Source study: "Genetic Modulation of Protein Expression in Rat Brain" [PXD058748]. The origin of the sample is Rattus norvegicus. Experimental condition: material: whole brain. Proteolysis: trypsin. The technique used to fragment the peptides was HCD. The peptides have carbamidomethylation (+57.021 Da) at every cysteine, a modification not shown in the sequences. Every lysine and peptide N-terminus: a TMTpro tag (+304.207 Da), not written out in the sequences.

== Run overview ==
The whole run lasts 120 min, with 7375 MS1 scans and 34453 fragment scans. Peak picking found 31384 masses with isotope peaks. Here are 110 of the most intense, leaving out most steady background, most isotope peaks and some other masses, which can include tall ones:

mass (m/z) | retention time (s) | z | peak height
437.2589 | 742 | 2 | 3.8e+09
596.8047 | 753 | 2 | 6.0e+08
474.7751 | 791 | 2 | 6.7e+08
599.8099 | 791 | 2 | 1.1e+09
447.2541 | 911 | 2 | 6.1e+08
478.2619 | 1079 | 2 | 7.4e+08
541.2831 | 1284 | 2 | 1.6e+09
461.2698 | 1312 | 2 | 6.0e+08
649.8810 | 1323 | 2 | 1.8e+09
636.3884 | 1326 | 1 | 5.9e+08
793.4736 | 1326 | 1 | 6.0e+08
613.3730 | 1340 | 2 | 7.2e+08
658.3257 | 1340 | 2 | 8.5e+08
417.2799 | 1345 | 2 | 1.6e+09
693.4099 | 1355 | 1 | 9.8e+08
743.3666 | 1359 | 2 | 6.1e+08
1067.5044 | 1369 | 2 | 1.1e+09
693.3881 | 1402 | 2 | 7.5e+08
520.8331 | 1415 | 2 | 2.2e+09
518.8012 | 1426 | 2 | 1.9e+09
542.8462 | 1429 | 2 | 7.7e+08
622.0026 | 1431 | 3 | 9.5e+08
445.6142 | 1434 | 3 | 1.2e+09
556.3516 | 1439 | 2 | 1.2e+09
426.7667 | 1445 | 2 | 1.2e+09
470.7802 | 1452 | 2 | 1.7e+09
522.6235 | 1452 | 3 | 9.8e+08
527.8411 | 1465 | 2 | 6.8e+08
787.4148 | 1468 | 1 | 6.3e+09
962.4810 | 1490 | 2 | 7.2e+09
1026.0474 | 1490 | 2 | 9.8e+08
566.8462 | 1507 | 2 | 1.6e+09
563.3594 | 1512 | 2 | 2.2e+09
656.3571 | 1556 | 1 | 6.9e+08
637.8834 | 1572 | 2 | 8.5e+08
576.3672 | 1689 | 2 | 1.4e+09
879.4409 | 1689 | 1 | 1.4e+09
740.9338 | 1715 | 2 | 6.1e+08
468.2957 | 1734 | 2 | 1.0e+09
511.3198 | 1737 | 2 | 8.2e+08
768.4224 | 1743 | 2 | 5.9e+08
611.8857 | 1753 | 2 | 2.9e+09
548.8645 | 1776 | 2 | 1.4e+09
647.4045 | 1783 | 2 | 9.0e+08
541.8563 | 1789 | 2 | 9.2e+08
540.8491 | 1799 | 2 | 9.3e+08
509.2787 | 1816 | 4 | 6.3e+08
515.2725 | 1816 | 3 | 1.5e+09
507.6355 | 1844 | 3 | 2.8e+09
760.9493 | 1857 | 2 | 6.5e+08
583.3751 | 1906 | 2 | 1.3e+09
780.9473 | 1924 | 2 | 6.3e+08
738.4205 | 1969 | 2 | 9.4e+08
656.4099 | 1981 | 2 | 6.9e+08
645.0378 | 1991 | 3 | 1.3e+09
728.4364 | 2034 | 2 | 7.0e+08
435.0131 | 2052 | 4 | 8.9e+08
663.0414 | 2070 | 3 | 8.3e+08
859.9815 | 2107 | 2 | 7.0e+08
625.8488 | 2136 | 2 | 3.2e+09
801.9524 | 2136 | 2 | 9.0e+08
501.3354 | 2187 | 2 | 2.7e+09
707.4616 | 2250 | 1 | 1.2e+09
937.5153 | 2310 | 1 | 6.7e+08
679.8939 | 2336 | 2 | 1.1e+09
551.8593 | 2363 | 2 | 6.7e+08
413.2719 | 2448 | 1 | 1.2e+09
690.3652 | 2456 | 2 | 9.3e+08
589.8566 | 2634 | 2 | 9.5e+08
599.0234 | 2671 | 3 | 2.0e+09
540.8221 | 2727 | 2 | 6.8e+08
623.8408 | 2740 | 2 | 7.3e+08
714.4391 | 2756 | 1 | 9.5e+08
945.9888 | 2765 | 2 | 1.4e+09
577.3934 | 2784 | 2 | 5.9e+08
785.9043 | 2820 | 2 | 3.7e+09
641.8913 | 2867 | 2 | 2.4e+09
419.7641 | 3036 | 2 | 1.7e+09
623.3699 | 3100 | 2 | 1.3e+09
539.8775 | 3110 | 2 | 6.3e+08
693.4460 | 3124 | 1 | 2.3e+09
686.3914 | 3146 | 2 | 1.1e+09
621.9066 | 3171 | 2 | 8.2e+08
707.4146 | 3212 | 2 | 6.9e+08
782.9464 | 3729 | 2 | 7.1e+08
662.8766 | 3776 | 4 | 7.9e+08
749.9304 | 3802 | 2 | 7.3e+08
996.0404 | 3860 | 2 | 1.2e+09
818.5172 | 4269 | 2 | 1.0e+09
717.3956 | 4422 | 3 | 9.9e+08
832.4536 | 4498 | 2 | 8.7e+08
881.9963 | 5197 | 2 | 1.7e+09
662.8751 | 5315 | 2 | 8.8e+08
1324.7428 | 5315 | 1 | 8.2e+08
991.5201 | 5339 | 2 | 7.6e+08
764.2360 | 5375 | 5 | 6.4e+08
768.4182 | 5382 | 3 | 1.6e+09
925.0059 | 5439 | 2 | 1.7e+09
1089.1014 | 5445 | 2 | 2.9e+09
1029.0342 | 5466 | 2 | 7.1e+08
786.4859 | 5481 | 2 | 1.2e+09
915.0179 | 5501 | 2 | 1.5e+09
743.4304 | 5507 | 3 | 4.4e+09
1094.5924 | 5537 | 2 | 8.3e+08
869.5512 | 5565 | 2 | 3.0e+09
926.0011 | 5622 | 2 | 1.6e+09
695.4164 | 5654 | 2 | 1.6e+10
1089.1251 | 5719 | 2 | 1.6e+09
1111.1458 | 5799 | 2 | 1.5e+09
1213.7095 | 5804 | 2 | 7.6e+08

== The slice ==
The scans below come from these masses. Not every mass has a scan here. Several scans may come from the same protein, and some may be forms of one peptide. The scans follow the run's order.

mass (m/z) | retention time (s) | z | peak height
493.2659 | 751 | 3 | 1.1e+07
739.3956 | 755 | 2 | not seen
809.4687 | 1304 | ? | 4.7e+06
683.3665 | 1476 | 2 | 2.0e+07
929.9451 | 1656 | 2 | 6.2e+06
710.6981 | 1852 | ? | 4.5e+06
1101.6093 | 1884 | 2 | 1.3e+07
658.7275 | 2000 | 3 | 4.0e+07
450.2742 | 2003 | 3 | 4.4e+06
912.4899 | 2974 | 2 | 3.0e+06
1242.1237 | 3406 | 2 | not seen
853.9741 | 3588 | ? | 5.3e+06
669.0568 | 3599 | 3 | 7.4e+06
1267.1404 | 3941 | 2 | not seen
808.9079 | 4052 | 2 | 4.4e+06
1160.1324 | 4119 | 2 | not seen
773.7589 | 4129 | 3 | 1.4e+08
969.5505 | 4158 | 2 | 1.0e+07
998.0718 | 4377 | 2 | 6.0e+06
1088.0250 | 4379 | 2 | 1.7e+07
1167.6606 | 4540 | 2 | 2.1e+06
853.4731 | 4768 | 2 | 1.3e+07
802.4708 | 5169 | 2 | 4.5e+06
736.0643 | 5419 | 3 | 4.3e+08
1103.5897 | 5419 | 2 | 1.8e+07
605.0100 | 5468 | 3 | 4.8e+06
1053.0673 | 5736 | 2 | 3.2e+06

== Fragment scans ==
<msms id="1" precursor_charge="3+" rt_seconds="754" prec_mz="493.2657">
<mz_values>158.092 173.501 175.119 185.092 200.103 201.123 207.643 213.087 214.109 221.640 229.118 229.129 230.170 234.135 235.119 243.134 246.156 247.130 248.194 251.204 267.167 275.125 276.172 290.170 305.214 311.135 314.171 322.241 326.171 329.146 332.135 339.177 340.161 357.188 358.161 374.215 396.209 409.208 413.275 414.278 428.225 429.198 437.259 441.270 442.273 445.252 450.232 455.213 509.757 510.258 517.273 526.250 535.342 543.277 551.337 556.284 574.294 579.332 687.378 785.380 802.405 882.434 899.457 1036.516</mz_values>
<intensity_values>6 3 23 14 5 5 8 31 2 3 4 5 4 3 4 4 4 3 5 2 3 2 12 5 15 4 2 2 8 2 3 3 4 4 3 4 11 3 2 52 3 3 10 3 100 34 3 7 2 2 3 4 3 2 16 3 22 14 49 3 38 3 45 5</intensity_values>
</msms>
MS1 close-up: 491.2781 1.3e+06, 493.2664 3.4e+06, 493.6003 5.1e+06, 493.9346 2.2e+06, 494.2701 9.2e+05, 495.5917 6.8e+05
Top candidate: HHPDLEAQAR
Conf.: 99%
Protein: Neurosecretory protein VGF (Vgf, P20156)
Interpreted peaks: 175.119 y(1) | 246.156 y(2) | 374.215 y(3) | 445.252 y(4) | 574.294 y(5) | 687.378 y(6) | 802.405 y(7) | 899.457 y(8) | 450.232 y(8) 2+ | 1036.516 y(9) | 442.273 b(1) | 221.640 b(1) 2+ | 579.332 b(2) | 290.170 b(2) 2+ | 396.209 b(4) 2+ | 517.273 b(6) 2+ | 158.092 y(1)-NH3 | 229.129 y(2)-NH3 | 357.188 y(3)-NH3 | 428.225 y(4)-NH3 | 556.284 y(5)-H2O | 785.380 y(7)-NH3 | 882.434 y(8)-NH3 | 509.757 y(9)-H2O 2+ | 414.278 a(1) | 551.337 a(2) | 185.092 int PD-CO | 200.103 int AQ | 201.123 int DL-CO | 213.087 int PD | 229.118 int DL | 235.119 int HP | 243.134 int LE | 311.135 int EAQ-H2O | 314.171 int LEA | 326.171 int PDL | 329.146 int EAQ | 358.161 int DLE | 429.198 int DLEA | 455.213 int PDLE | 526.250 int PDLEA | 305.214 intact tag | 510.258 y(9)-H2O 2+ iso1

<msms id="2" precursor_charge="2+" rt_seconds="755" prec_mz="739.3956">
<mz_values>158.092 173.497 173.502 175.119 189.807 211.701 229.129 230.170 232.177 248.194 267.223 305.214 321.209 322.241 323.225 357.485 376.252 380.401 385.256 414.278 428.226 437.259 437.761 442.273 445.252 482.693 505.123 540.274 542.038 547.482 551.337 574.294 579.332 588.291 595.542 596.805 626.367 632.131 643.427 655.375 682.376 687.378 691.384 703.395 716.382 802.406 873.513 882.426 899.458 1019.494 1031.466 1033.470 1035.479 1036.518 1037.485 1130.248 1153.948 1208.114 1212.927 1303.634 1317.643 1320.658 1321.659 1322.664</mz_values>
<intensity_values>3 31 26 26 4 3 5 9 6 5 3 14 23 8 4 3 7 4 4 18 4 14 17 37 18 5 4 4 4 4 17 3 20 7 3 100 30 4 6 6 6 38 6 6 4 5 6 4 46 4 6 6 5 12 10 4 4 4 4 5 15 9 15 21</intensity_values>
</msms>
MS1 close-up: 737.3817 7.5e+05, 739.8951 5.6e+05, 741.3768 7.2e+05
Same neutral mass as scan 1, in a different charge state and at about the same time. The peaks in common include scan 1's b(2), y(1), y(4), y(5), y(6), y(7), y(8) and y(9).
Top candidate: HHPDLEAQAR
Conf.: 99%
Protein: Neurosecretory protein VGF (Vgf, P20156)
Interpreted peaks: 175.119 y(1) | 445.252 y(4) | 574.294 y(5) | 687.378 y(6) | 802.406 y(7) | 899.458 y(8) | 1036.518 y(9) | 442.273 b(1) | 579.332 b(2) | 158.092 y(1)-NH3 | 229.129 y(2)-NH3 | 428.226 y(4)-NH3 | 882.426 y(8)-NH3 | 1019.494 y(9)-NH3 | 414.278 a(1) | 551.337 a(2) | 305.214 intact tag

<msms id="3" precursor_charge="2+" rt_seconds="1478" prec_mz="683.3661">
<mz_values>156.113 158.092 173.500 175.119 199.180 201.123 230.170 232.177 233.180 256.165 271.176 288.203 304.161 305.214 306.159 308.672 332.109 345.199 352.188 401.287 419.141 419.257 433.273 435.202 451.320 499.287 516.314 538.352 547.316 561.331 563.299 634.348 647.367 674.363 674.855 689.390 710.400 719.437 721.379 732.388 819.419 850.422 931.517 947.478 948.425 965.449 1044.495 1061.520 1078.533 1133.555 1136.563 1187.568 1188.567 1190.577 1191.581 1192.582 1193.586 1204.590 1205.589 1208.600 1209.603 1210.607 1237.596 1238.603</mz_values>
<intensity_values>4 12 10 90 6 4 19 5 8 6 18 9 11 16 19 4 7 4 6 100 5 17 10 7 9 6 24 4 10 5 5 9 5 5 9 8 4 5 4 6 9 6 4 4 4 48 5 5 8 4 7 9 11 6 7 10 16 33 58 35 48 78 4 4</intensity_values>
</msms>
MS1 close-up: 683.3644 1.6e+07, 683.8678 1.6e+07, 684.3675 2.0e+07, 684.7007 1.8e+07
Top candidate: NQSSEDILR
Conf.: 99%
Protein: Tumor protein p53 binding protein, 2 (Tp53bp2, A0A8I6AMB5)
Interpreted peaks: 175.119 y(1) | 288.203 y(2) | 401.287 y(3) | 516.314 y(4) | 732.388 y(6) | 819.419 y(7) | 947.478 y(8) | 419.257 b(1) | 547.316 b(2) | 634.348 b(3) | 721.379 b(4) | 850.422 b(5) | 965.449 b(6) | 1078.533 b(7) | 158.092 y(1)-NH3 | 271.176 y(2)-NH3 | 499.287 y(4)-NH3 | 948.425 b(6)-NH3 | 674.363 precursor-H2O 2+ | 674.855 precursor-NH3 2+ | 332.109 int SED | 419.141 int SSED | 305.214 intact tag

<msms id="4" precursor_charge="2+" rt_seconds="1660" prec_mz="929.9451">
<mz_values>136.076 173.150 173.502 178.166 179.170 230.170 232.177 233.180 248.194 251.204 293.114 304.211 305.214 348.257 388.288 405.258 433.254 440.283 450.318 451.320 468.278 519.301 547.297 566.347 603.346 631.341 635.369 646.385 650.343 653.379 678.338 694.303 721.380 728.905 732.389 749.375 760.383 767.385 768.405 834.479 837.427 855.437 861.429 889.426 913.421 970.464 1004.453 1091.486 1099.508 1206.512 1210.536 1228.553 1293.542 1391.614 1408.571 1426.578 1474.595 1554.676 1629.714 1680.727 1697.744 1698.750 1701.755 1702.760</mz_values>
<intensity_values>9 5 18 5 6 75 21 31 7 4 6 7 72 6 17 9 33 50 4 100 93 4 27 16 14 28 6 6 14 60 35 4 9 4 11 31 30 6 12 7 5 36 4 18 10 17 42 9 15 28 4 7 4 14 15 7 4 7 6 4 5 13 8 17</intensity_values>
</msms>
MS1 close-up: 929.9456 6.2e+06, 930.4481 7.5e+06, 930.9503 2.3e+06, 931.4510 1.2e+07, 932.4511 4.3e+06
Top candidate: YYEEDSDSDK
Conf.: 99%
Protein: RING-type E3 ubiquitin transferase (Pja1, A0A8I6AEG5)
Interpreted peaks: 451.320 y(1) | 566.347 y(2) | 653.379 y(3) | 768.405 y(4) | 855.437 y(5) | 970.464 y(6) | 1099.508 y(7) | 1228.553 y(8) | 1391.614 y(9) | 468.278 b(1) | 631.341 b(2) | 760.383 b(3) | 889.426 b(4) | 1004.453 b(5) | 1091.486 b(6) | 1206.512 b(7) | 1293.542 b(8) | 1408.571 b(9) | 635.369 y(3)-H2O | 837.427 y(5)-H2O | 1210.536 y(8)-H2O | 440.283 a(1) | 603.346 a(2) | 732.389 a(3) | 861.429 a(4) | 293.114 int YE | 136.076 immonium Y | 305.214 intact tag

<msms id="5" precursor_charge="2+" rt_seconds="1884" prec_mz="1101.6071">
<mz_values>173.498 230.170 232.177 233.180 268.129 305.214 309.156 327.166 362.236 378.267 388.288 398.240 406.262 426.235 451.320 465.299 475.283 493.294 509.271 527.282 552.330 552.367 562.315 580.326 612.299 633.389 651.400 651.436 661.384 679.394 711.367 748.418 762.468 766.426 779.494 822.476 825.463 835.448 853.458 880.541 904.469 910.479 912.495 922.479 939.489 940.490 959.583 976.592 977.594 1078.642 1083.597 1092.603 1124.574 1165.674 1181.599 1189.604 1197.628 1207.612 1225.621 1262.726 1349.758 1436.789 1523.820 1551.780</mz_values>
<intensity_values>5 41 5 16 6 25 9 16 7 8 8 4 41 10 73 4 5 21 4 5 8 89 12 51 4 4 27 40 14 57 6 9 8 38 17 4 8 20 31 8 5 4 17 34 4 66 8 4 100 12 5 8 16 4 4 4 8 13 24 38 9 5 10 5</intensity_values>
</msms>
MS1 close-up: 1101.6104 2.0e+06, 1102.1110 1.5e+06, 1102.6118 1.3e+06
Top candidate: TSSVSSSPSTPTQVTK
Conf.: 99%
Protein: Protein kinase AMP-activated non-catalytic subunit gamma 2 (Prkag2, A0A140UHX4)
Interpreted peaks: 451.320 y(1) | 552.367 y(2) | 651.436 y(3) | 779.494 y(4) | 880.541 y(5) | 977.594 y(6) | 1078.642 y(7) | 1165.674 y(8) | 1262.726 y(9) | 1349.758 y(10) | 1436.789 y(11) | 1523.820 y(12) | 406.262 b(1) | 493.294 b(2) | 580.326 b(3) | 679.394 b(4) | 766.426 b(5) | 853.458 b(6) | 940.490 b(7) | 1124.574 b(9) | 1225.621 b(10) | 1551.780 b(13) | 762.468 y(4)-NH3 | 959.583 y(6)-H2O | 475.283 b(2)-H2O | 562.315 b(3)-H2O | 661.384 b(4)-H2O | 748.418 b(5)-H2O | 835.448 b(6)-H2O | 922.479 b(7)-H2O | 1207.612 b(10)-H2O | 378.267 a(1) | 465.299 a(2) | 552.330 a(3) | 651.400 a(4) | 825.463 a(6) | 912.495 a(7) | 1197.628 a(10) | 1092.603 precursor-H2O 2+ | 309.156 int PTQ-H2O | 327.166 int PTQ | 426.235 int PTQV | 527.282 int PTQVT | 612.299 int PSTPTQ | 305.214 intact tag

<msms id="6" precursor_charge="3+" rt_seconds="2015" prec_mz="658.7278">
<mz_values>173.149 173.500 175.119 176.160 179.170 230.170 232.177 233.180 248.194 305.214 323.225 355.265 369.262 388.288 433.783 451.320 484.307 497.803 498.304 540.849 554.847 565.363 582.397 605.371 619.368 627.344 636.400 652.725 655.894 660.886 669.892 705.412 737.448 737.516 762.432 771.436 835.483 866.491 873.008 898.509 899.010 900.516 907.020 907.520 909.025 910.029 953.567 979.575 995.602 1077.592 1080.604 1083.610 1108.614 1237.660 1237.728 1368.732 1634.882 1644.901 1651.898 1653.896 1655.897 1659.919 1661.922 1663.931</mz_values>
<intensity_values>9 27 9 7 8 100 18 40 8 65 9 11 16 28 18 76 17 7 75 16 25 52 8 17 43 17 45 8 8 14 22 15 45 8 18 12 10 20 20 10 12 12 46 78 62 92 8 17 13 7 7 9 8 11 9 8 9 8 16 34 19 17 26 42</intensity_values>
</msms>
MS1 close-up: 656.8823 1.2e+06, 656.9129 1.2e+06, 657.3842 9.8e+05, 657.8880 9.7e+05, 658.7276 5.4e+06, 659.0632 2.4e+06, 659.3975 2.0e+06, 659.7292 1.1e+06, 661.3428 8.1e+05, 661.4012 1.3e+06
Top candidate: KEELETANK
Conf.: 99%
Protein: DNA topoisomerase 2 (Top2b, A0A8I5Y7L4)
Interpreted peaks: 451.320 y(1) | 565.363 y(2) | 636.400 y(3) | 737.448 y(4) | 866.491 y(5) | 979.575 y(6) | 1108.614 y(7) | 1237.660 y(8) | 737.516 b(1) | 369.262 b(1) 2+ | 433.783 b(2) 2+ | 995.602 b(3) | 498.304 b(3) 2+ | 554.847 b(4) 2+ | 1237.728 b(5) | 619.368 b(5) 2+ | 669.892 b(6) 2+ | 705.412 b(7) 2+ | 762.432 b(8) 2+ | 660.886 b(6)-H2O 2+ | 652.725 precursor-H2O 3+ | 305.214 intact tag

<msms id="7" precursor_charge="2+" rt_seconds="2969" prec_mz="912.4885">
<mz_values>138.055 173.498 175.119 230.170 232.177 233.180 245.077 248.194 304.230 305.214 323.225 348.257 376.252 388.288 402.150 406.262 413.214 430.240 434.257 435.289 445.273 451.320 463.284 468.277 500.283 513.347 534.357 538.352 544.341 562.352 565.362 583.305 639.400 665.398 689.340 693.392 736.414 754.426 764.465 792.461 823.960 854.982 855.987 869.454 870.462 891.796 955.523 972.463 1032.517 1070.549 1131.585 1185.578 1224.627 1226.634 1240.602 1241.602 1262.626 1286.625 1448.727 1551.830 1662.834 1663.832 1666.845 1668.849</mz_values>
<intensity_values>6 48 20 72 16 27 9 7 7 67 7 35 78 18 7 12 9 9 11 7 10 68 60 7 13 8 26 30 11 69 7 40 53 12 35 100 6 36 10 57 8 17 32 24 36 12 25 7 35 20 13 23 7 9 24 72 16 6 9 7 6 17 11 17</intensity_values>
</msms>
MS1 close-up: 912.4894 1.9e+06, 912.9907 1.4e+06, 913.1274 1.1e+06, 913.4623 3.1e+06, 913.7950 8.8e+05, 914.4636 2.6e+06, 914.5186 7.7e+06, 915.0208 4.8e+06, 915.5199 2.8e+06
Top candidate: ASVMVYDDTSK
Conf.: 99%
Protein: Ena/VASP-like protein (Evl, O08719)
Interpreted peaks: 451.320 y(1) | 538.352 y(2) | 639.400 y(3) | 754.426 y(4) | 869.454 y(5) | 1032.517 y(6) | 1131.585 y(7) | 1262.626 y(8) | 1448.727 y(10) | 376.252 b(1) | 463.284 b(2) | 562.352 b(3) | 693.392 b(4) | 792.461 b(5) | 955.523 b(6) | 1070.549 b(7) | 1185.578 b(8) | 1286.625 b(9) | 736.414 y(4)-H2O | 445.273 b(2)-H2O | 544.341 b(3)-H2O | 348.257 a(1) | 435.289 a(2) | 534.357 a(3) | 665.398 a(4) | 764.465 a(5) | 305.214 intact tag

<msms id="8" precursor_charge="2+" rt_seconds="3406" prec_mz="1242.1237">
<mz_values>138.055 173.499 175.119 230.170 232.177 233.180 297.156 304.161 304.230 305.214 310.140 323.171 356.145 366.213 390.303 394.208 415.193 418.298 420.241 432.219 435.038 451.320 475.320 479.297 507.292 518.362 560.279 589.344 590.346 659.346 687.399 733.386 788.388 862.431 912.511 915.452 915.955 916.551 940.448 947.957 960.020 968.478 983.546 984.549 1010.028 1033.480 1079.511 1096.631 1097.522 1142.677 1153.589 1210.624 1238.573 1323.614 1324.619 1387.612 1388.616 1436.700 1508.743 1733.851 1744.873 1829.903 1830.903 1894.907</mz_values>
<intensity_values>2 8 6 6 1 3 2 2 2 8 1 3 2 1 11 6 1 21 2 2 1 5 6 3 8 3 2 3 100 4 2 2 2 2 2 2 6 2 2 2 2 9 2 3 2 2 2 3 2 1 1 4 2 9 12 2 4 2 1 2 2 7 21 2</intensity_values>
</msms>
Top candidate: IGDPPQALPEEPM[+15.9949]EVQGAER
Conf.: 99%
Protein: Large proline-rich protein BAG6 (Bag6, Q6MG49)
Interpreted peaks: 175.119 y(1) | 304.161 y(2) | 432.219 y(4) | 560.279 y(5) | 659.346 y(6) | 788.388 y(7) | 1387.612 y(12) | 1033.480 y(19) 2+ | 418.298 b(1) | 475.320 b(2) | 590.346 b(3) | 687.399 b(4) | 912.511 b(6) | 983.546 b(7) | 1096.631 b(8) | 415.193 y(4)-NH3 | 968.478 y(9)-CH4SO | 1097.522 y(10)-CH4SO | 1323.614 y(12)-CH4SO | 1436.700 y(13)-CH4SO | 1829.903 y(17)-CH4SO | 390.303 a(1) | 297.156 int PQA | 310.140 int DPP | 323.171 int PPQ | 356.145 int PEE | 394.208 int PPQA | 507.292 int PPQAL | 305.214 intact tag | 984.549 b(7) iso1 | 1324.619 y(12)-CH4SO iso1

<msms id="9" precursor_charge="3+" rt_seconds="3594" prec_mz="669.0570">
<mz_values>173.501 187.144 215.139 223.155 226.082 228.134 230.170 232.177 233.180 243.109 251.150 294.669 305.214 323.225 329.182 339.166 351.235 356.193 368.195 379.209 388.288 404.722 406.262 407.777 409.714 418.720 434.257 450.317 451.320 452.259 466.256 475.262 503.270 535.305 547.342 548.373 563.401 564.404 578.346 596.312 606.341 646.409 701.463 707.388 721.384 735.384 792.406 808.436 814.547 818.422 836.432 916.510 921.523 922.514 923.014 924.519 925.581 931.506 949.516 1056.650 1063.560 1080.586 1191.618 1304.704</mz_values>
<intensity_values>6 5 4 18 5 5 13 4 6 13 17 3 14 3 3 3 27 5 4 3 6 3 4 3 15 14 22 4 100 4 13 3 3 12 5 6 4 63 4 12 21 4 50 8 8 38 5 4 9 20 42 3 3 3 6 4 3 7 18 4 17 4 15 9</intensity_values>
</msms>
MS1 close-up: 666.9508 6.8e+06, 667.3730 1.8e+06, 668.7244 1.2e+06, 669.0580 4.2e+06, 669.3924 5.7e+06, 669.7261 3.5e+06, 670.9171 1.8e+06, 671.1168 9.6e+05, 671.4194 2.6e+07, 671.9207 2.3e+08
Top candidate: ETAETLNQLHIK
Conf.: 99%
Protein: Ankyrin repeat domain containing 50 (Ankrd50, F1LWB9)
Interpreted peaks: 451.320 y(1) | 564.404 y(2) | 701.463 y(3) | 351.235 y(3) 2+ | 814.547 y(4) | 407.777 y(4) 2+ | 1056.650 y(6) | 434.257 b(1) | 535.305 b(2) | 606.341 b(3) | 735.384 b(4) | 836.432 b(5) | 949.516 b(6) | 1063.560 b(7) | 1191.618 b(8) | 1304.704 b(9) | 721.384 b(10) 2+ | 925.581 y(5)-NH3 | 818.422 b(5)-H2O | 931.506 b(6)-H2O | 406.262 a(1) | 578.346 a(3) | 707.388 a(4) | 808.436 a(5) | 921.523 a(6) | 187.144 int TL-CO | 215.139 int TL | 223.155 int LH-CO | 228.134 int LN | 243.109 int NQ | 251.150 int LH | 329.182 int TLN | 356.193 int LNQ | 379.209 int QLH | 305.214 intact tag

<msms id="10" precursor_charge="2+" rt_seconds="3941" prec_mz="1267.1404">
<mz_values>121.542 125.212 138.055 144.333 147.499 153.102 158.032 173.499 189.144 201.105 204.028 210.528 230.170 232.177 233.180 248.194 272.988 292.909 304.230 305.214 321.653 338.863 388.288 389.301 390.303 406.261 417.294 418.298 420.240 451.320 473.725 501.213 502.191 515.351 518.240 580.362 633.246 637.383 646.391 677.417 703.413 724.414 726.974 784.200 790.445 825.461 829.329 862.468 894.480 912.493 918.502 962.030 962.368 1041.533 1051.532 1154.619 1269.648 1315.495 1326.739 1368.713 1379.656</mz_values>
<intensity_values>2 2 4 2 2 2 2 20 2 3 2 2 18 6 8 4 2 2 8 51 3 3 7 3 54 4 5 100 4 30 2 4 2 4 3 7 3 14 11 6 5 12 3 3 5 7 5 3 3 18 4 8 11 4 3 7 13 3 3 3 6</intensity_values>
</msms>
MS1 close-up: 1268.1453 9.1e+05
Top candidate: LPMGSQCSVDLESTSGEK
Conf.: 99%
Protein: Tenascin (Tnc, A0A8I6ARC1)
Interpreted peaks: 451.320 y(1) | 580.362 y(2) | 637.383 y(3) | 724.414 y(4) | 825.461 y(5) | 912.493 y(6) | 1041.533 y(7) | 1154.619 y(8) | 1269.648 y(9) | 1368.713 y(10) | 418.298 b(1) | 515.351 b(2) | 646.391 b(3) | 703.413 b(4) | 790.445 b(5) | 918.502 b(6) | 1379.656 b(10) | 894.480 y(6)-H2O | 390.303 a(1) | 501.213 int PMGSQ | 305.214 intact tag

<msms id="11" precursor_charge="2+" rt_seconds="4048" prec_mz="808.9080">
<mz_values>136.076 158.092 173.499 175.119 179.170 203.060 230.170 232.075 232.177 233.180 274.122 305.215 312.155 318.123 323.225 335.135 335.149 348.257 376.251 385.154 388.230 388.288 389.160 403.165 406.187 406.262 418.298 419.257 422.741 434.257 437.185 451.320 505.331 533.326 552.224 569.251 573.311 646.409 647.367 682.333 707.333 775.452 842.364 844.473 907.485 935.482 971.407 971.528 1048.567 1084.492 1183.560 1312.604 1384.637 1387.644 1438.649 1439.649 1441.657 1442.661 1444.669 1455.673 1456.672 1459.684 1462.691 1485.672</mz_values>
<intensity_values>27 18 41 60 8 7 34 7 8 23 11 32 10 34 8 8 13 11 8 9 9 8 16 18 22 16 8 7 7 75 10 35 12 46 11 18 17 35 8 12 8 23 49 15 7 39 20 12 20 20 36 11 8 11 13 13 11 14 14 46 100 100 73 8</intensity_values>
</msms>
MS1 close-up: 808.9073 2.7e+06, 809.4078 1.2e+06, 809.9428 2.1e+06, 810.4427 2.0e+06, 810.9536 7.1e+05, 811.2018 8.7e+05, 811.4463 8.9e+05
Top candidate: EVIECLYACR
Conf.: 99%
Protein: Calsyntenin-3 (Clstn3, Q8R553)
Interpreted peaks: 175.119 y(1) | 335.149 y(2) | 406.187 y(3) | 569.251 y(4) | 682.333 y(5) | 842.364 y(6) | 971.407 y(7) | 1084.492 y(8) | 1183.560 y(9) | 434.257 b(1) | 533.326 b(2) | 646.409 b(3) | 775.452 b(4) | 935.482 b(5) | 1048.567 b(6) | 158.092 y(1)-NH3 | 318.123 y(2)-NH3 | 389.160 y(3)-NH3 | 552.224 y(4)-NH3 | 406.262 a(1) | 505.331 a(2) | 907.485 a(5) | 232.075 int AC | 274.122 int CL | 385.154 int IEC-H2O | 403.165 int IEC | 437.185 int CLY | 136.076 immonium Y | 305.215 intact tag

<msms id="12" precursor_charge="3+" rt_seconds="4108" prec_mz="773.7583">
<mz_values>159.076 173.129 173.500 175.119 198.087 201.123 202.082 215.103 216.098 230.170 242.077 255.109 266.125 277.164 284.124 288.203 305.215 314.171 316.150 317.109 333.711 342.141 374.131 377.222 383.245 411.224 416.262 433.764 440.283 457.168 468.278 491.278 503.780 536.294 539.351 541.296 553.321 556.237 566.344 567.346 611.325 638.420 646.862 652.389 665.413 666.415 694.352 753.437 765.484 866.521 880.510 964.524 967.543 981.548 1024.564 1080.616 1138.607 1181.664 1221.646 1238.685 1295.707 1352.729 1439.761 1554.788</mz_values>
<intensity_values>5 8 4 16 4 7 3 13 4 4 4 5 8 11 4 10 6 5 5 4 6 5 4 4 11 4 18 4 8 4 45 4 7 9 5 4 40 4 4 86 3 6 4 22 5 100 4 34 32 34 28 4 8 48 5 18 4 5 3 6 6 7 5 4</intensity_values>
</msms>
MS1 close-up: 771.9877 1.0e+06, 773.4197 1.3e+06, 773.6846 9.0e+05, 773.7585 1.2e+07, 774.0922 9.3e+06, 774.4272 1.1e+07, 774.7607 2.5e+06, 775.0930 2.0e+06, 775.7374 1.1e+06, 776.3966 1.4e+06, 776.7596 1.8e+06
Top candidate: YVVVDSGGGTVDLTVHQIR
Conf.: 99%
Protein: Heat shock 70 kDa protein 12A (Hspa12a, A0A8I6A691)
Interpreted peaks: 175.119 y(1) | 288.203 y(2) | 416.262 y(3) | 553.321 y(4) | 277.164 y(4) 2+ | 652.389 y(5) | 753.437 y(6) | 377.222 y(6) 2+ | 866.521 y(7) | 433.764 y(7) 2+ | 981.548 y(8) | 491.278 y(8) 2+ | 1080.616 y(9) | 1181.664 y(10) | 1238.685 y(11) | 1295.707 y(12) | 1352.729 y(13) | 1439.761 y(14) | 1554.788 y(15) | 468.278 b(1) | 567.346 b(2) | 666.415 b(3) | 765.484 b(4) | 880.510 b(5) | 967.543 b(6) | 1024.564 b(7) | 1138.607 b(9) | 536.294 y(4)-NH3 | 964.524 y(8)-NH3 | 1221.646 b(10)-H2O | 440.283 a(1) | 539.351 a(2) | 638.420 a(3) | 159.076 int GT | 173.129 int TV-CO | 198.087 int GGT-H2O | 201.123 int TV | 202.082 int SGG | 215.103 int VD | 216.098 int GGT | 266.125 int HQ | 314.171 int VVD | 316.150 int TVD | 317.109 int DSGG | 305.215 intact tag

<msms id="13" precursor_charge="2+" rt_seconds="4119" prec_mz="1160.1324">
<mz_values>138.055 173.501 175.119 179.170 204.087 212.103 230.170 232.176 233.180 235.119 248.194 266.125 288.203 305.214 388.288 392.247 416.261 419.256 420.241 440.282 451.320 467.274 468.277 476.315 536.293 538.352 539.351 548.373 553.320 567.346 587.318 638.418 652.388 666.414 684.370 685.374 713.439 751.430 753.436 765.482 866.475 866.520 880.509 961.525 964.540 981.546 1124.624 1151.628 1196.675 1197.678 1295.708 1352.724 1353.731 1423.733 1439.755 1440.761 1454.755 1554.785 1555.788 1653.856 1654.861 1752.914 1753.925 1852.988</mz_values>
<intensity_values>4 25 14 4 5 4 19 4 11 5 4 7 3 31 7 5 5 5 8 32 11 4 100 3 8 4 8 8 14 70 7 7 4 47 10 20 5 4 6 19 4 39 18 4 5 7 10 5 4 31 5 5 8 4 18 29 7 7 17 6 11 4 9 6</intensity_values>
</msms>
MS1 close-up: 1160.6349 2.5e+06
Same neutral mass as scan 12, in a different charge state and at about the same time. The peaks in common include scan 12's y(5), y(6), y(7), y(8), y(12), y(13), y(14) and y(15).
Top candidate: YVVVDSGGGTVDLTVHQIR
Conf.: 99%
Protein: Heat shock 70 kDa protein 12A (Hspa12a, A0A8I6A691)
Interpreted peaks: 175.119 y(1) | 288.203 y(2) | 416.261 y(3) | 553.320 y(4) | 652.388 y(5) | 753.436 y(6) | 866.520 y(7) | 981.546 y(8) | 1295.708 y(12) | 1352.724 y(13) | 1439.755 y(14) | 1554.785 y(15) | 1653.856 y(16) | 1752.914 y(17) | 468.277 b(1) | 567.346 b(2) | 666.414 b(3) | 765.482 b(4) | 880.509 b(5) | 536.293 y(4)-NH3 | 440.282 a(1) | 539.351 a(2) | 638.418 a(3) | 1151.628 precursor-NH3 2+ | 266.125 int HQ | 305.214 intact tag | 1353.731 y(13) iso1 | 1440.761 y(14) iso1 | 1654.861 y(16) iso1

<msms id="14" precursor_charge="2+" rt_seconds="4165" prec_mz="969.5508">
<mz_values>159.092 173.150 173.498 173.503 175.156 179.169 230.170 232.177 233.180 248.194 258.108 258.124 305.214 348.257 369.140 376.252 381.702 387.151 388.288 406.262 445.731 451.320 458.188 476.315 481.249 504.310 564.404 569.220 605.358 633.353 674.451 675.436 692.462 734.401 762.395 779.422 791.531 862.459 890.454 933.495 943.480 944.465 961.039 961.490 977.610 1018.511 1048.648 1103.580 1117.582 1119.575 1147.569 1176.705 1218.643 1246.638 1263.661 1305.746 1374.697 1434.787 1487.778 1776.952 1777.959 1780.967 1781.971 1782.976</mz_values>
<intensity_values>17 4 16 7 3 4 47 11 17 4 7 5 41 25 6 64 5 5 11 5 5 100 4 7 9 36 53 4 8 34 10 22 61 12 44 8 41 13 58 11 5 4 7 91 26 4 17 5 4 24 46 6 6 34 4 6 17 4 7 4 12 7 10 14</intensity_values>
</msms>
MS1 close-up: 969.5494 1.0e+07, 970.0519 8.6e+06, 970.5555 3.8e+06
Top candidate: AQEEQAWVQLK
Conf.: 99%
Protein: Small ribosomal subunit protein mS26 (Mrps26, Q9EPJ3)
Interpreted peaks: 451.320 y(1) | 564.404 y(2) | 692.462 y(3) | 791.531 y(4) | 977.610 y(5) | 1048.648 y(6) | 1176.705 y(7) | 1305.746 y(8) | 1434.787 y(9) | 376.252 b(1) | 504.310 b(2) | 633.353 b(3) | 762.395 b(4) | 890.454 b(5) | 961.490 b(6) | 1147.569 b(7) | 1246.638 b(8) | 1374.697 b(9) | 1487.778 b(10) | 674.451 y(3)-H2O | 675.436 y(3)-NH3 | 943.480 b(6)-H2O | 944.465 b(6)-NH3 | 348.257 a(1) | 476.315 a(2) | 605.358 a(3) | 734.401 a(4) | 862.459 a(5) | 933.495 a(6) | 1119.575 a(7) | 1218.643 a(8) | 961.039 precursor-NH3 2+ | 258.108 int QE | 258.124 int AW | 369.140 int QEE-H2O | 387.151 int QEE | 458.188 int EEQA | 159.092 immonium W | 305.214 intact tag

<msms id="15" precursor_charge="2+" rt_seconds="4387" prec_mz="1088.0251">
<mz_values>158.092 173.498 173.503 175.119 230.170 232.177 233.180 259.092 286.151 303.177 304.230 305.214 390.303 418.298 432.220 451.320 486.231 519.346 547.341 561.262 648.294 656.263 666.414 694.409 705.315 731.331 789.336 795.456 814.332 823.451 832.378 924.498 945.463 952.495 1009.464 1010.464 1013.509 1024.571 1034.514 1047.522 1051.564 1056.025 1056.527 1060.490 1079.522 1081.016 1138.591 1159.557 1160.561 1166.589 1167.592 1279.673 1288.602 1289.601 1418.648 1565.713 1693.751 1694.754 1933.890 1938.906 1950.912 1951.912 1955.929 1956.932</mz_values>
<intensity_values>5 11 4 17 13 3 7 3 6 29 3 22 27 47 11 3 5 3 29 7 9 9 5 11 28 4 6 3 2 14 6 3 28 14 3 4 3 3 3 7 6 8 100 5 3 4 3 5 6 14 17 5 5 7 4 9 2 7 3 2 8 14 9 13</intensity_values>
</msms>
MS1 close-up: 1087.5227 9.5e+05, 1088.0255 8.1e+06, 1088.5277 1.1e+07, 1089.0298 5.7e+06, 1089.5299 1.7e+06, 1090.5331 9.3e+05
Top candidate: IEFEEVDITM[+15.9949]SEEQR
Conf.: 99%
Protein: SH3 domain binding glutamate-rich protein like 2 (Sh3bgrl2, A0ABK0LV52)
Interpreted peaks: 175.119 y(1) | 303.177 y(2) | 432.220 y(3) | 561.262 y(4) | 648.294 y(5) | 1009.464 y(8) | 418.298 b(1) | 547.341 b(2) | 694.409 b(3) | 823.451 b(4) | 952.495 b(5) | 1051.564 b(6) | 1166.589 b(7) | 1279.673 b(8) | 158.092 y(1)-NH3 | 286.151 y(2)-NH3 | 731.331 y(6)-CH4SO | 832.378 y(7)-CH4SO | 945.463 y(8)-CH4SO | 1060.490 y(9)-CH4SO | 1159.557 y(10)-CH4SO | 1288.602 y(11)-CH4SO | 1693.751 y(14)-CH4SO | 390.303 a(1) | 519.346 a(2) | 666.414 a(3) | 795.456 a(4) | 924.498 a(5) | 1138.591 a(7) | 1056.025 precursor-CH4SO 2+ | 1079.522 precursor-NH3 2+ | 305.214 intact tag | 1160.561 y(10)-CH4SO iso1 | 1167.592 b(7) iso1 | 1289.601 y(11)-CH4SO iso1

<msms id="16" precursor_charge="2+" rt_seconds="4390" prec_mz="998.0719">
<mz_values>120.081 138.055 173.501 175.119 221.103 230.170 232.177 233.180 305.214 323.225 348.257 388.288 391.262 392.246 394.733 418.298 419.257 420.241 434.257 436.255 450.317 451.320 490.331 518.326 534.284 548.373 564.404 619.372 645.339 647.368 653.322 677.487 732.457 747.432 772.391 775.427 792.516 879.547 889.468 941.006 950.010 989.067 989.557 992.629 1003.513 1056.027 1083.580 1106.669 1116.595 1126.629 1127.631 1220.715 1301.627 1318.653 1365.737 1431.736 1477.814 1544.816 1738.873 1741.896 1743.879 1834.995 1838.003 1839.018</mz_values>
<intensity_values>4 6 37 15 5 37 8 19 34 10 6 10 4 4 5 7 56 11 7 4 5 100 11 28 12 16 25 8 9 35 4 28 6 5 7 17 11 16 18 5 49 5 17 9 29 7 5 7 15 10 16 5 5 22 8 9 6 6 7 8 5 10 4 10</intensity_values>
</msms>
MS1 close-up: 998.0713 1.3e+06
Top candidate: NVEQNNLSDLIK
Conf.: 99%
Protein: U6 small nuclear RNA (adenine-(43)-N(6))-methyltransferase (Mettl16, D3Z9M1)
Interpreted peaks: 451.320 y(1) | 564.404 y(2) | 677.487 y(3) | 792.516 y(4) | 879.547 y(5) | 992.629 y(6) | 1106.669 y(7) | 1220.715 y(8) | 1477.814 y(10) | 419.257 b(1) | 518.326 b(2) | 647.368 b(3) | 775.427 b(4) | 889.468 b(5) | 1003.513 b(6) | 1116.595 b(7) | 1318.653 b(9) | 1431.736 b(10) | 1544.816 b(11) | 1301.627 b(9)-NH3 | 391.262 a(1) | 490.331 a(2) | 619.372 a(3) | 747.432 a(4) | 989.067 precursor-H2O 2+ | 989.557 precursor-NH3 2+ | 305.214 intact tag

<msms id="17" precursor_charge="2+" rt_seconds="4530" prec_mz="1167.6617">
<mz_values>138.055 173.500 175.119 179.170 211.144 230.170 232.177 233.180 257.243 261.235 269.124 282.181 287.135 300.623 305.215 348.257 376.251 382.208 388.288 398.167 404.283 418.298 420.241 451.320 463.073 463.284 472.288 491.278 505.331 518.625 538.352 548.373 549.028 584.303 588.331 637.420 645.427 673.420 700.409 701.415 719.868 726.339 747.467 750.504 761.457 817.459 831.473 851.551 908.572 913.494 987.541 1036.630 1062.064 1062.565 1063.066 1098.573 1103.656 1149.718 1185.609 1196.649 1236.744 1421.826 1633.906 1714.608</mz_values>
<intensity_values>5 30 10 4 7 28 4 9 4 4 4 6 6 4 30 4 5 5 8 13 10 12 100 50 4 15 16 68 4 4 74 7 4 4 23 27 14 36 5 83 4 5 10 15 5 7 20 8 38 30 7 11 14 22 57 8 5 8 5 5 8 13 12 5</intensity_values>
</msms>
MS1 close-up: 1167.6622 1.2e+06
Top candidate: DAPLPDGQSLQGTLVSK
Conf.: 99%
Protein: Mediator of RNA polymerase II transcription subunit 1 (Med1, D3ZRN2)
Interpreted peaks: 451.320 y(1) | 538.352 y(2) | 637.420 y(3) | 750.504 y(4) | 851.551 y(5) | 908.572 y(6) | 1036.630 y(7) | 1149.718 y(8) | 1236.744 y(9) | 1421.826 y(11) | 1633.906 y(13) | 817.459 y(13) 2+ | 420.241 b(1) | 491.278 b(2) | 588.331 b(3) | 701.415 b(4) | 913.494 b(6) | 1098.573 b(8) | 1185.609 b(9) | 463.284 a(2) | 673.420 a(4) | 211.144 int PL | 269.124 int QGT-H2O | 282.181 int APL | 287.135 int QGT | 398.167 int PDGQ | 305.215 intact tag

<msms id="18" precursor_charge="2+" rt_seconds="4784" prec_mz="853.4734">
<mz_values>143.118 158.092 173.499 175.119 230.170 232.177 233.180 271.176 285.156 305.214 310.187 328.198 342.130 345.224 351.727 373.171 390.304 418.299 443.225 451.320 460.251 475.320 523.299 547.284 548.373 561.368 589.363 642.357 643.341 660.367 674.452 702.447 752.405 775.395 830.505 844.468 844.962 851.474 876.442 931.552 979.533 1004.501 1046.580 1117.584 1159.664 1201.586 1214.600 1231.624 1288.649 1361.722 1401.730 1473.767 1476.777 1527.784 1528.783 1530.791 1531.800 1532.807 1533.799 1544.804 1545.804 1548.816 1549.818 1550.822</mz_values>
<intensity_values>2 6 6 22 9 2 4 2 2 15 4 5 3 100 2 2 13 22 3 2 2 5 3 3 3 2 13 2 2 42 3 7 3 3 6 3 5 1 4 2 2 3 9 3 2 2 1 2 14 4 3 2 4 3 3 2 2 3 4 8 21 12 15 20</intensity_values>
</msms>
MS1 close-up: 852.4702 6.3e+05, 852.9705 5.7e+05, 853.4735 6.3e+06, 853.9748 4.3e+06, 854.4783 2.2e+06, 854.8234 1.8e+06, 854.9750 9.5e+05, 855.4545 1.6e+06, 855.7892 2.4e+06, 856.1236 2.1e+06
Top candidate: IGNLQTDLSDGLR
Conf.: 99%
Protein: Filamin B (Flnb, A0A0G2JXT8)
Interpreted peaks: 175.119 y(1) | 345.224 y(3) | 460.251 y(4) | 547.284 y(5) | 660.367 y(6) | 775.395 y(7) | 876.442 y(8) | 1004.501 y(9) | 1117.584 y(10) | 1231.624 y(11) | 1288.649 y(12) | 418.299 b(1) | 475.320 b(2) | 589.363 b(3) | 702.447 b(4) | 830.505 b(5) | 931.552 b(6) | 1046.580 b(7) | 1159.664 b(8) | 1361.722 b(10) | 158.092 y(1)-NH3 | 271.176 y(2)-NH3 | 328.198 y(3)-NH3 | 443.225 y(4)-NH3 | 642.357 y(6)-H2O | 643.341 y(6)-NH3 | 1214.600 y(11)-NH3 | 1401.730 b(11)-NH3 | 390.304 a(1) | 561.368 a(3) | 674.452 a(4) | 844.468 precursor-H2O 2+ | 844.962 precursor-NH3 2+ | 285.156 int GNL | 373.171 int LSDG | 305.214 intact tag

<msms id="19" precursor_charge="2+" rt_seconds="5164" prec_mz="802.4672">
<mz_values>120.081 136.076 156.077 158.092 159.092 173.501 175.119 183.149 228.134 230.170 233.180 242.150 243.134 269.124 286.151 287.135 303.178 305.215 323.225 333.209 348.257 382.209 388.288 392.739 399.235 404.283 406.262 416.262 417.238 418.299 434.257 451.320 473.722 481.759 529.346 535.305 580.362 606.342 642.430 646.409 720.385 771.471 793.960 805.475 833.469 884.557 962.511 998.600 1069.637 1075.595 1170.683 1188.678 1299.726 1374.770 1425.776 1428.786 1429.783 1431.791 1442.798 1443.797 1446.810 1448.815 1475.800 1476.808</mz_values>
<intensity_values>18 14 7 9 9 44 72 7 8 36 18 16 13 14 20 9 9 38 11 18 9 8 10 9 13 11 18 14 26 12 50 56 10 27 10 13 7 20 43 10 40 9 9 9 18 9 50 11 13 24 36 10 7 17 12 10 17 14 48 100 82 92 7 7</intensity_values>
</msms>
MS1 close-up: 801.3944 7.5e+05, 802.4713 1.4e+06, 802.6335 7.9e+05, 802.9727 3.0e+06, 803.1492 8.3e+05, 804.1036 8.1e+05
Top candidate: ETANLELLLQR
Conf.: 99%
Protein: Rap guanine nucleotide exchange factor like 1 (Rapgefl1, A0A8J8XFA0)
Interpreted peaks: 175.119 y(1) | 303.178 y(2) | 416.262 y(3) | 529.346 y(4) | 642.430 y(5) | 771.471 y(6) | 884.557 y(7) | 998.600 y(8) | 1069.637 y(9) | 1170.683 y(10) | 434.257 b(1) | 535.305 b(2) | 606.342 b(3) | 720.385 b(4) | 833.469 b(5) | 962.511 b(6) | 1075.595 b(7) | 1188.678 b(8) | 158.092 y(1)-NH3 | 286.151 y(2)-NH3 | 399.235 y(3)-NH3 | 406.262 a(1) | 805.475 a(5) | 793.960 precursor-NH3 2+ | 269.124 int TAN-H2O | 287.135 int TAN | 305.215 intact tag

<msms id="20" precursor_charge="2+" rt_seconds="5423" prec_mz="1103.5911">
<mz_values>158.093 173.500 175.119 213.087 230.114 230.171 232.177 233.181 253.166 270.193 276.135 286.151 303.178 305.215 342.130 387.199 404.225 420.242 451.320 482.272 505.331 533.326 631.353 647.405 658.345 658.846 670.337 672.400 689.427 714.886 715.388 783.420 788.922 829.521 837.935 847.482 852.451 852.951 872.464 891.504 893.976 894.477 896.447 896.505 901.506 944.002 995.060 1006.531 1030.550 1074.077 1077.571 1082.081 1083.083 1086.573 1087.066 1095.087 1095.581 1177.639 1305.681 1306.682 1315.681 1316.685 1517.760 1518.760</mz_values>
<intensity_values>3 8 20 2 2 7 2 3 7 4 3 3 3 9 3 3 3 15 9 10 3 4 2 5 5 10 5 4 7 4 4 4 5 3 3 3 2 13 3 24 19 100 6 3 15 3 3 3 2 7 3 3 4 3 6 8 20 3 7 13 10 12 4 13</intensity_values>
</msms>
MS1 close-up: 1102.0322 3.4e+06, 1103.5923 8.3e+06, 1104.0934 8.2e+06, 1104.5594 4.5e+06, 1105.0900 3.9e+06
Top candidate: DLRPDEVADLFQVTQR
Conf.: 99%
Protein: Bis(5'-adenosyl)-triphosphatase (Fhit, Q9JIX3)
Interpreted peaks: 175.119 y(1) | 303.178 y(2) | 404.225 y(3) | 631.353 y(5) | 891.504 y(7) | 1006.531 y(8) | 1077.571 y(9) | 1305.681 y(11) | 1517.760 y(13) | 893.976 y(15) 2+ | 420.242 b(1) | 533.326 b(2) | 689.427 b(3) | 901.506 b(5) | 1030.550 b(6) | 1315.681 b(9) | 658.345 b(9) 2+ | 714.886 b(10) 2+ | 852.451 b(12) 2+ | 158.093 y(1)-NH3 | 286.151 y(2)-NH3 | 387.199 y(3)-NH3 | 672.400 b(3)-NH3 | 944.002 b(14)-NH3 2+ | 505.331 a(2) | 1095.087 precursor-NH3 2+ | 342.130 int PDE | 482.272 int LRPD | 305.215 intact tag | 715.388 b(10) 2+ iso1 | 1095.581 precursor-NH3 2+ iso1 | 1316.685 b(9) iso1

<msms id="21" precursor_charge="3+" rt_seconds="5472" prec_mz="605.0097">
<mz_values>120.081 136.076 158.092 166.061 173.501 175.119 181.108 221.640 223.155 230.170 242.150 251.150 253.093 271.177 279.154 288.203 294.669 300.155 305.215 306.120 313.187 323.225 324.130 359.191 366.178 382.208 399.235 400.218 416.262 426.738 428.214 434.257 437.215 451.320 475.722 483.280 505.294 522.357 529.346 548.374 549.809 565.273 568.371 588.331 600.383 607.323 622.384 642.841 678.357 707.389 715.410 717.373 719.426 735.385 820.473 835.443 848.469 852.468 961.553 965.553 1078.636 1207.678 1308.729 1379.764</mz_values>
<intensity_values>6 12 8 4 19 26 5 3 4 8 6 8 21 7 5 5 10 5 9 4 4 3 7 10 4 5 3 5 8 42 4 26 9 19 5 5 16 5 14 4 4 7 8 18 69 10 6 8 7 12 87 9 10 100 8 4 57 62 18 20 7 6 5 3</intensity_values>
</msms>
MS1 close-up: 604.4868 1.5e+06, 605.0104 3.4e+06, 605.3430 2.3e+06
Top candidate: EATELLHDALQIR
Conf.: 99%
Protein: Kinesin light chain 3 (Klc3, Q68G30)
Interpreted peaks: 175.119 y(1) | 288.203 y(2) | 416.262 y(3) | 529.346 y(4) | 600.383 y(5) | 715.410 y(6) | 852.468 y(7) | 426.738 y(7) 2+ | 965.553 y(8) | 483.280 y(8) 2+ | 1078.636 y(9) | 1207.678 y(10) | 1308.729 y(11) | 1379.764 y(12) | 434.257 b(1) | 505.294 b(2) | 735.385 b(4) | 848.469 b(5) | 961.553 b(6) | 549.809 b(7) 2+ | 607.323 b(8) 2+ | 642.841 b(9) 2+ | 158.092 y(1)-NH3 | 271.177 y(2)-NH3 | 399.235 y(3)-NH3 | 835.443 y(7)-NH3 | 588.331 b(3)-H2O | 717.373 b(4)-H2O | 707.389 a(4) | 820.473 a(5) | 223.155 int LH-CO | 242.150 int LQ | 251.150 int LH | 253.093 int HD | 300.155 int DAL | 313.187 int ALQ | 324.130 int HDA | 366.178 int LHD | 428.214 int DALQ | 437.215 int LHDA | 305.215 intact tag

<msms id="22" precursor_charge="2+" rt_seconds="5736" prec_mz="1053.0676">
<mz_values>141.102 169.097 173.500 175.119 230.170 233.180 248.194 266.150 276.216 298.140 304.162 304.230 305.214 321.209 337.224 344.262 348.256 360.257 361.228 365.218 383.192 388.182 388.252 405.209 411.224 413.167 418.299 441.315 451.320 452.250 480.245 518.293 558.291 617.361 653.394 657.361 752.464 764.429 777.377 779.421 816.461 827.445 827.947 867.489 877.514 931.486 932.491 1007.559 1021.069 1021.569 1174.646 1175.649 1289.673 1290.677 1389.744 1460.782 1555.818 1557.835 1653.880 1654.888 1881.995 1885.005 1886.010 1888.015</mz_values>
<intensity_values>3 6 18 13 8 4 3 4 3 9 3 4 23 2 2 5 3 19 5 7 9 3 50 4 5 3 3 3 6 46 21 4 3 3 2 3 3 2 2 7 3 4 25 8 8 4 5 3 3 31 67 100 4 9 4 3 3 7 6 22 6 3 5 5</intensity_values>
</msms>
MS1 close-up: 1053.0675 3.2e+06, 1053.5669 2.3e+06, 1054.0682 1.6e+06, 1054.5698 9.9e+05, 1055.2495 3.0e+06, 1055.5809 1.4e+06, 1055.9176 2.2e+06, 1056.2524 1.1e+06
Top candidate: M[+15.9949]PPAVDPAELFVLTER
Conf.: 99%
Protein: Small ribosomal subunit protein mS26 (Mrps26, Q9EPJ3)
Interpreted peaks: 175.119 y(1) | 304.162 y(2) | 405.209 y(3) | 518.293 y(4) | 617.361 y(5) | 764.429 y(6) | 877.514 y(7) | 1174.646 y(10) | 1289.673 y(11) | 1653.880 y(15) | 827.445 y(15) 2+ | 452.250 b(1) | 816.461 b(5) | 931.486 b(6) | 388.182 y(3)-NH3 | 653.394 b(4)-CH4SO | 752.464 b(5)-CH4SO | 867.489 b(6)-CH4SO | 1021.069 precursor-CH4SO 2+ | 266.150 int PPA | 298.140 int PAE | 365.218 int PPAV | 383.192 int PAVD | 411.224 int PAEL | 413.167 int DPAE | 480.245 int PPAVD | 558.291 int PAELF | 657.361 int PAELFV | 305.214 intact tag

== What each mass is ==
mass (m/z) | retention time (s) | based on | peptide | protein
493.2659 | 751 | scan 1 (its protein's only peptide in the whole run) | HHPDLEAQAR | Vgf (rests on one peptide)
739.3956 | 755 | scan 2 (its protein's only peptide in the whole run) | HHPDLEAQAR | Vgf (rests on one peptide)
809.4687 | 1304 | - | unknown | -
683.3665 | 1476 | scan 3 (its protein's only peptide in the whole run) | NQSSEDILR | Tp53bp2 (rests on one peptide)
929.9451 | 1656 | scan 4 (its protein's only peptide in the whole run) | YYEEDSDSDK | Pja1 (rests on one peptide)
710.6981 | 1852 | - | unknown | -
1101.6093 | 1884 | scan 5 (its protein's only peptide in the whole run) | TSSVSSSPSTPTQVTK | Prkag2 (rests on one peptide)
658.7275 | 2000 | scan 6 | KEELETANK | Top2b
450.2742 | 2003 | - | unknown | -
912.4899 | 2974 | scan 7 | ASVMVYDDTSK | Evl
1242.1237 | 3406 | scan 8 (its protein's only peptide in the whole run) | IGDPPQALPEEPM[+15.9949]EVQGAER | Bag6 (rests on one peptide)
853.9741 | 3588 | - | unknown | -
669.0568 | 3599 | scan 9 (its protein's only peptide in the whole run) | ETAETLNQLHIK | Ankrd50 (rests on one peptide)
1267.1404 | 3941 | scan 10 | LPMGSQCSVDLESTSGEK | Tnc
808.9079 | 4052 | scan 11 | EVIECLYACR | Clstn3
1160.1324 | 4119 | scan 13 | YVVVDSGGGTVDLTVHQIR | Hspa12a
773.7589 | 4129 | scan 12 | YVVVDSGGGTVDLTVHQIR | Hspa12a
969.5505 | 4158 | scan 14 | AQEEQAWVQLK | Mrps26
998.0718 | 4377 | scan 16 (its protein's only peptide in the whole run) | NVEQNNLSDLIK | Mettl16 (rests on one peptide)
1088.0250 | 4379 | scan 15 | IEFEEVDITM[+15.9949]SEEQR | Sh3bgrl2
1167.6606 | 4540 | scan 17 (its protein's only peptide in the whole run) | DAPLPDGQSLQGTLVSK | Med1 (rests on one peptide)
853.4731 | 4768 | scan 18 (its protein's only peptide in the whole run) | IGNLQTDLSDGLR | Flnb (rests on one peptide)
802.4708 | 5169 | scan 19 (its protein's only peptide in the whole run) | ETANLELLLQR | Rapgefl1 (rests on one peptide)
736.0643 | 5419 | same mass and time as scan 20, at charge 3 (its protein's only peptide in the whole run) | DLRPDEVADLFQVTQR | Fhit (rests on one peptide)
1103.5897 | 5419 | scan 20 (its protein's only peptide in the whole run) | DLRPDEVADLFQVTQR | Fhit (rests on one peptide)
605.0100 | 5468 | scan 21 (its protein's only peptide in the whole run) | EATELLHDALQIR | Klc3 (rests on one peptide)
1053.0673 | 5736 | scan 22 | M[+15.9949]PPAVDPAELFVLTER | Mrps26

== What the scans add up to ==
- Scans 14 and 22: 2 peptides of Small ribosomal subunit protein mS26 (Mrps26, Q9EPJ3). These scans cover residues 44-59 and 143-153 of its 200 residues.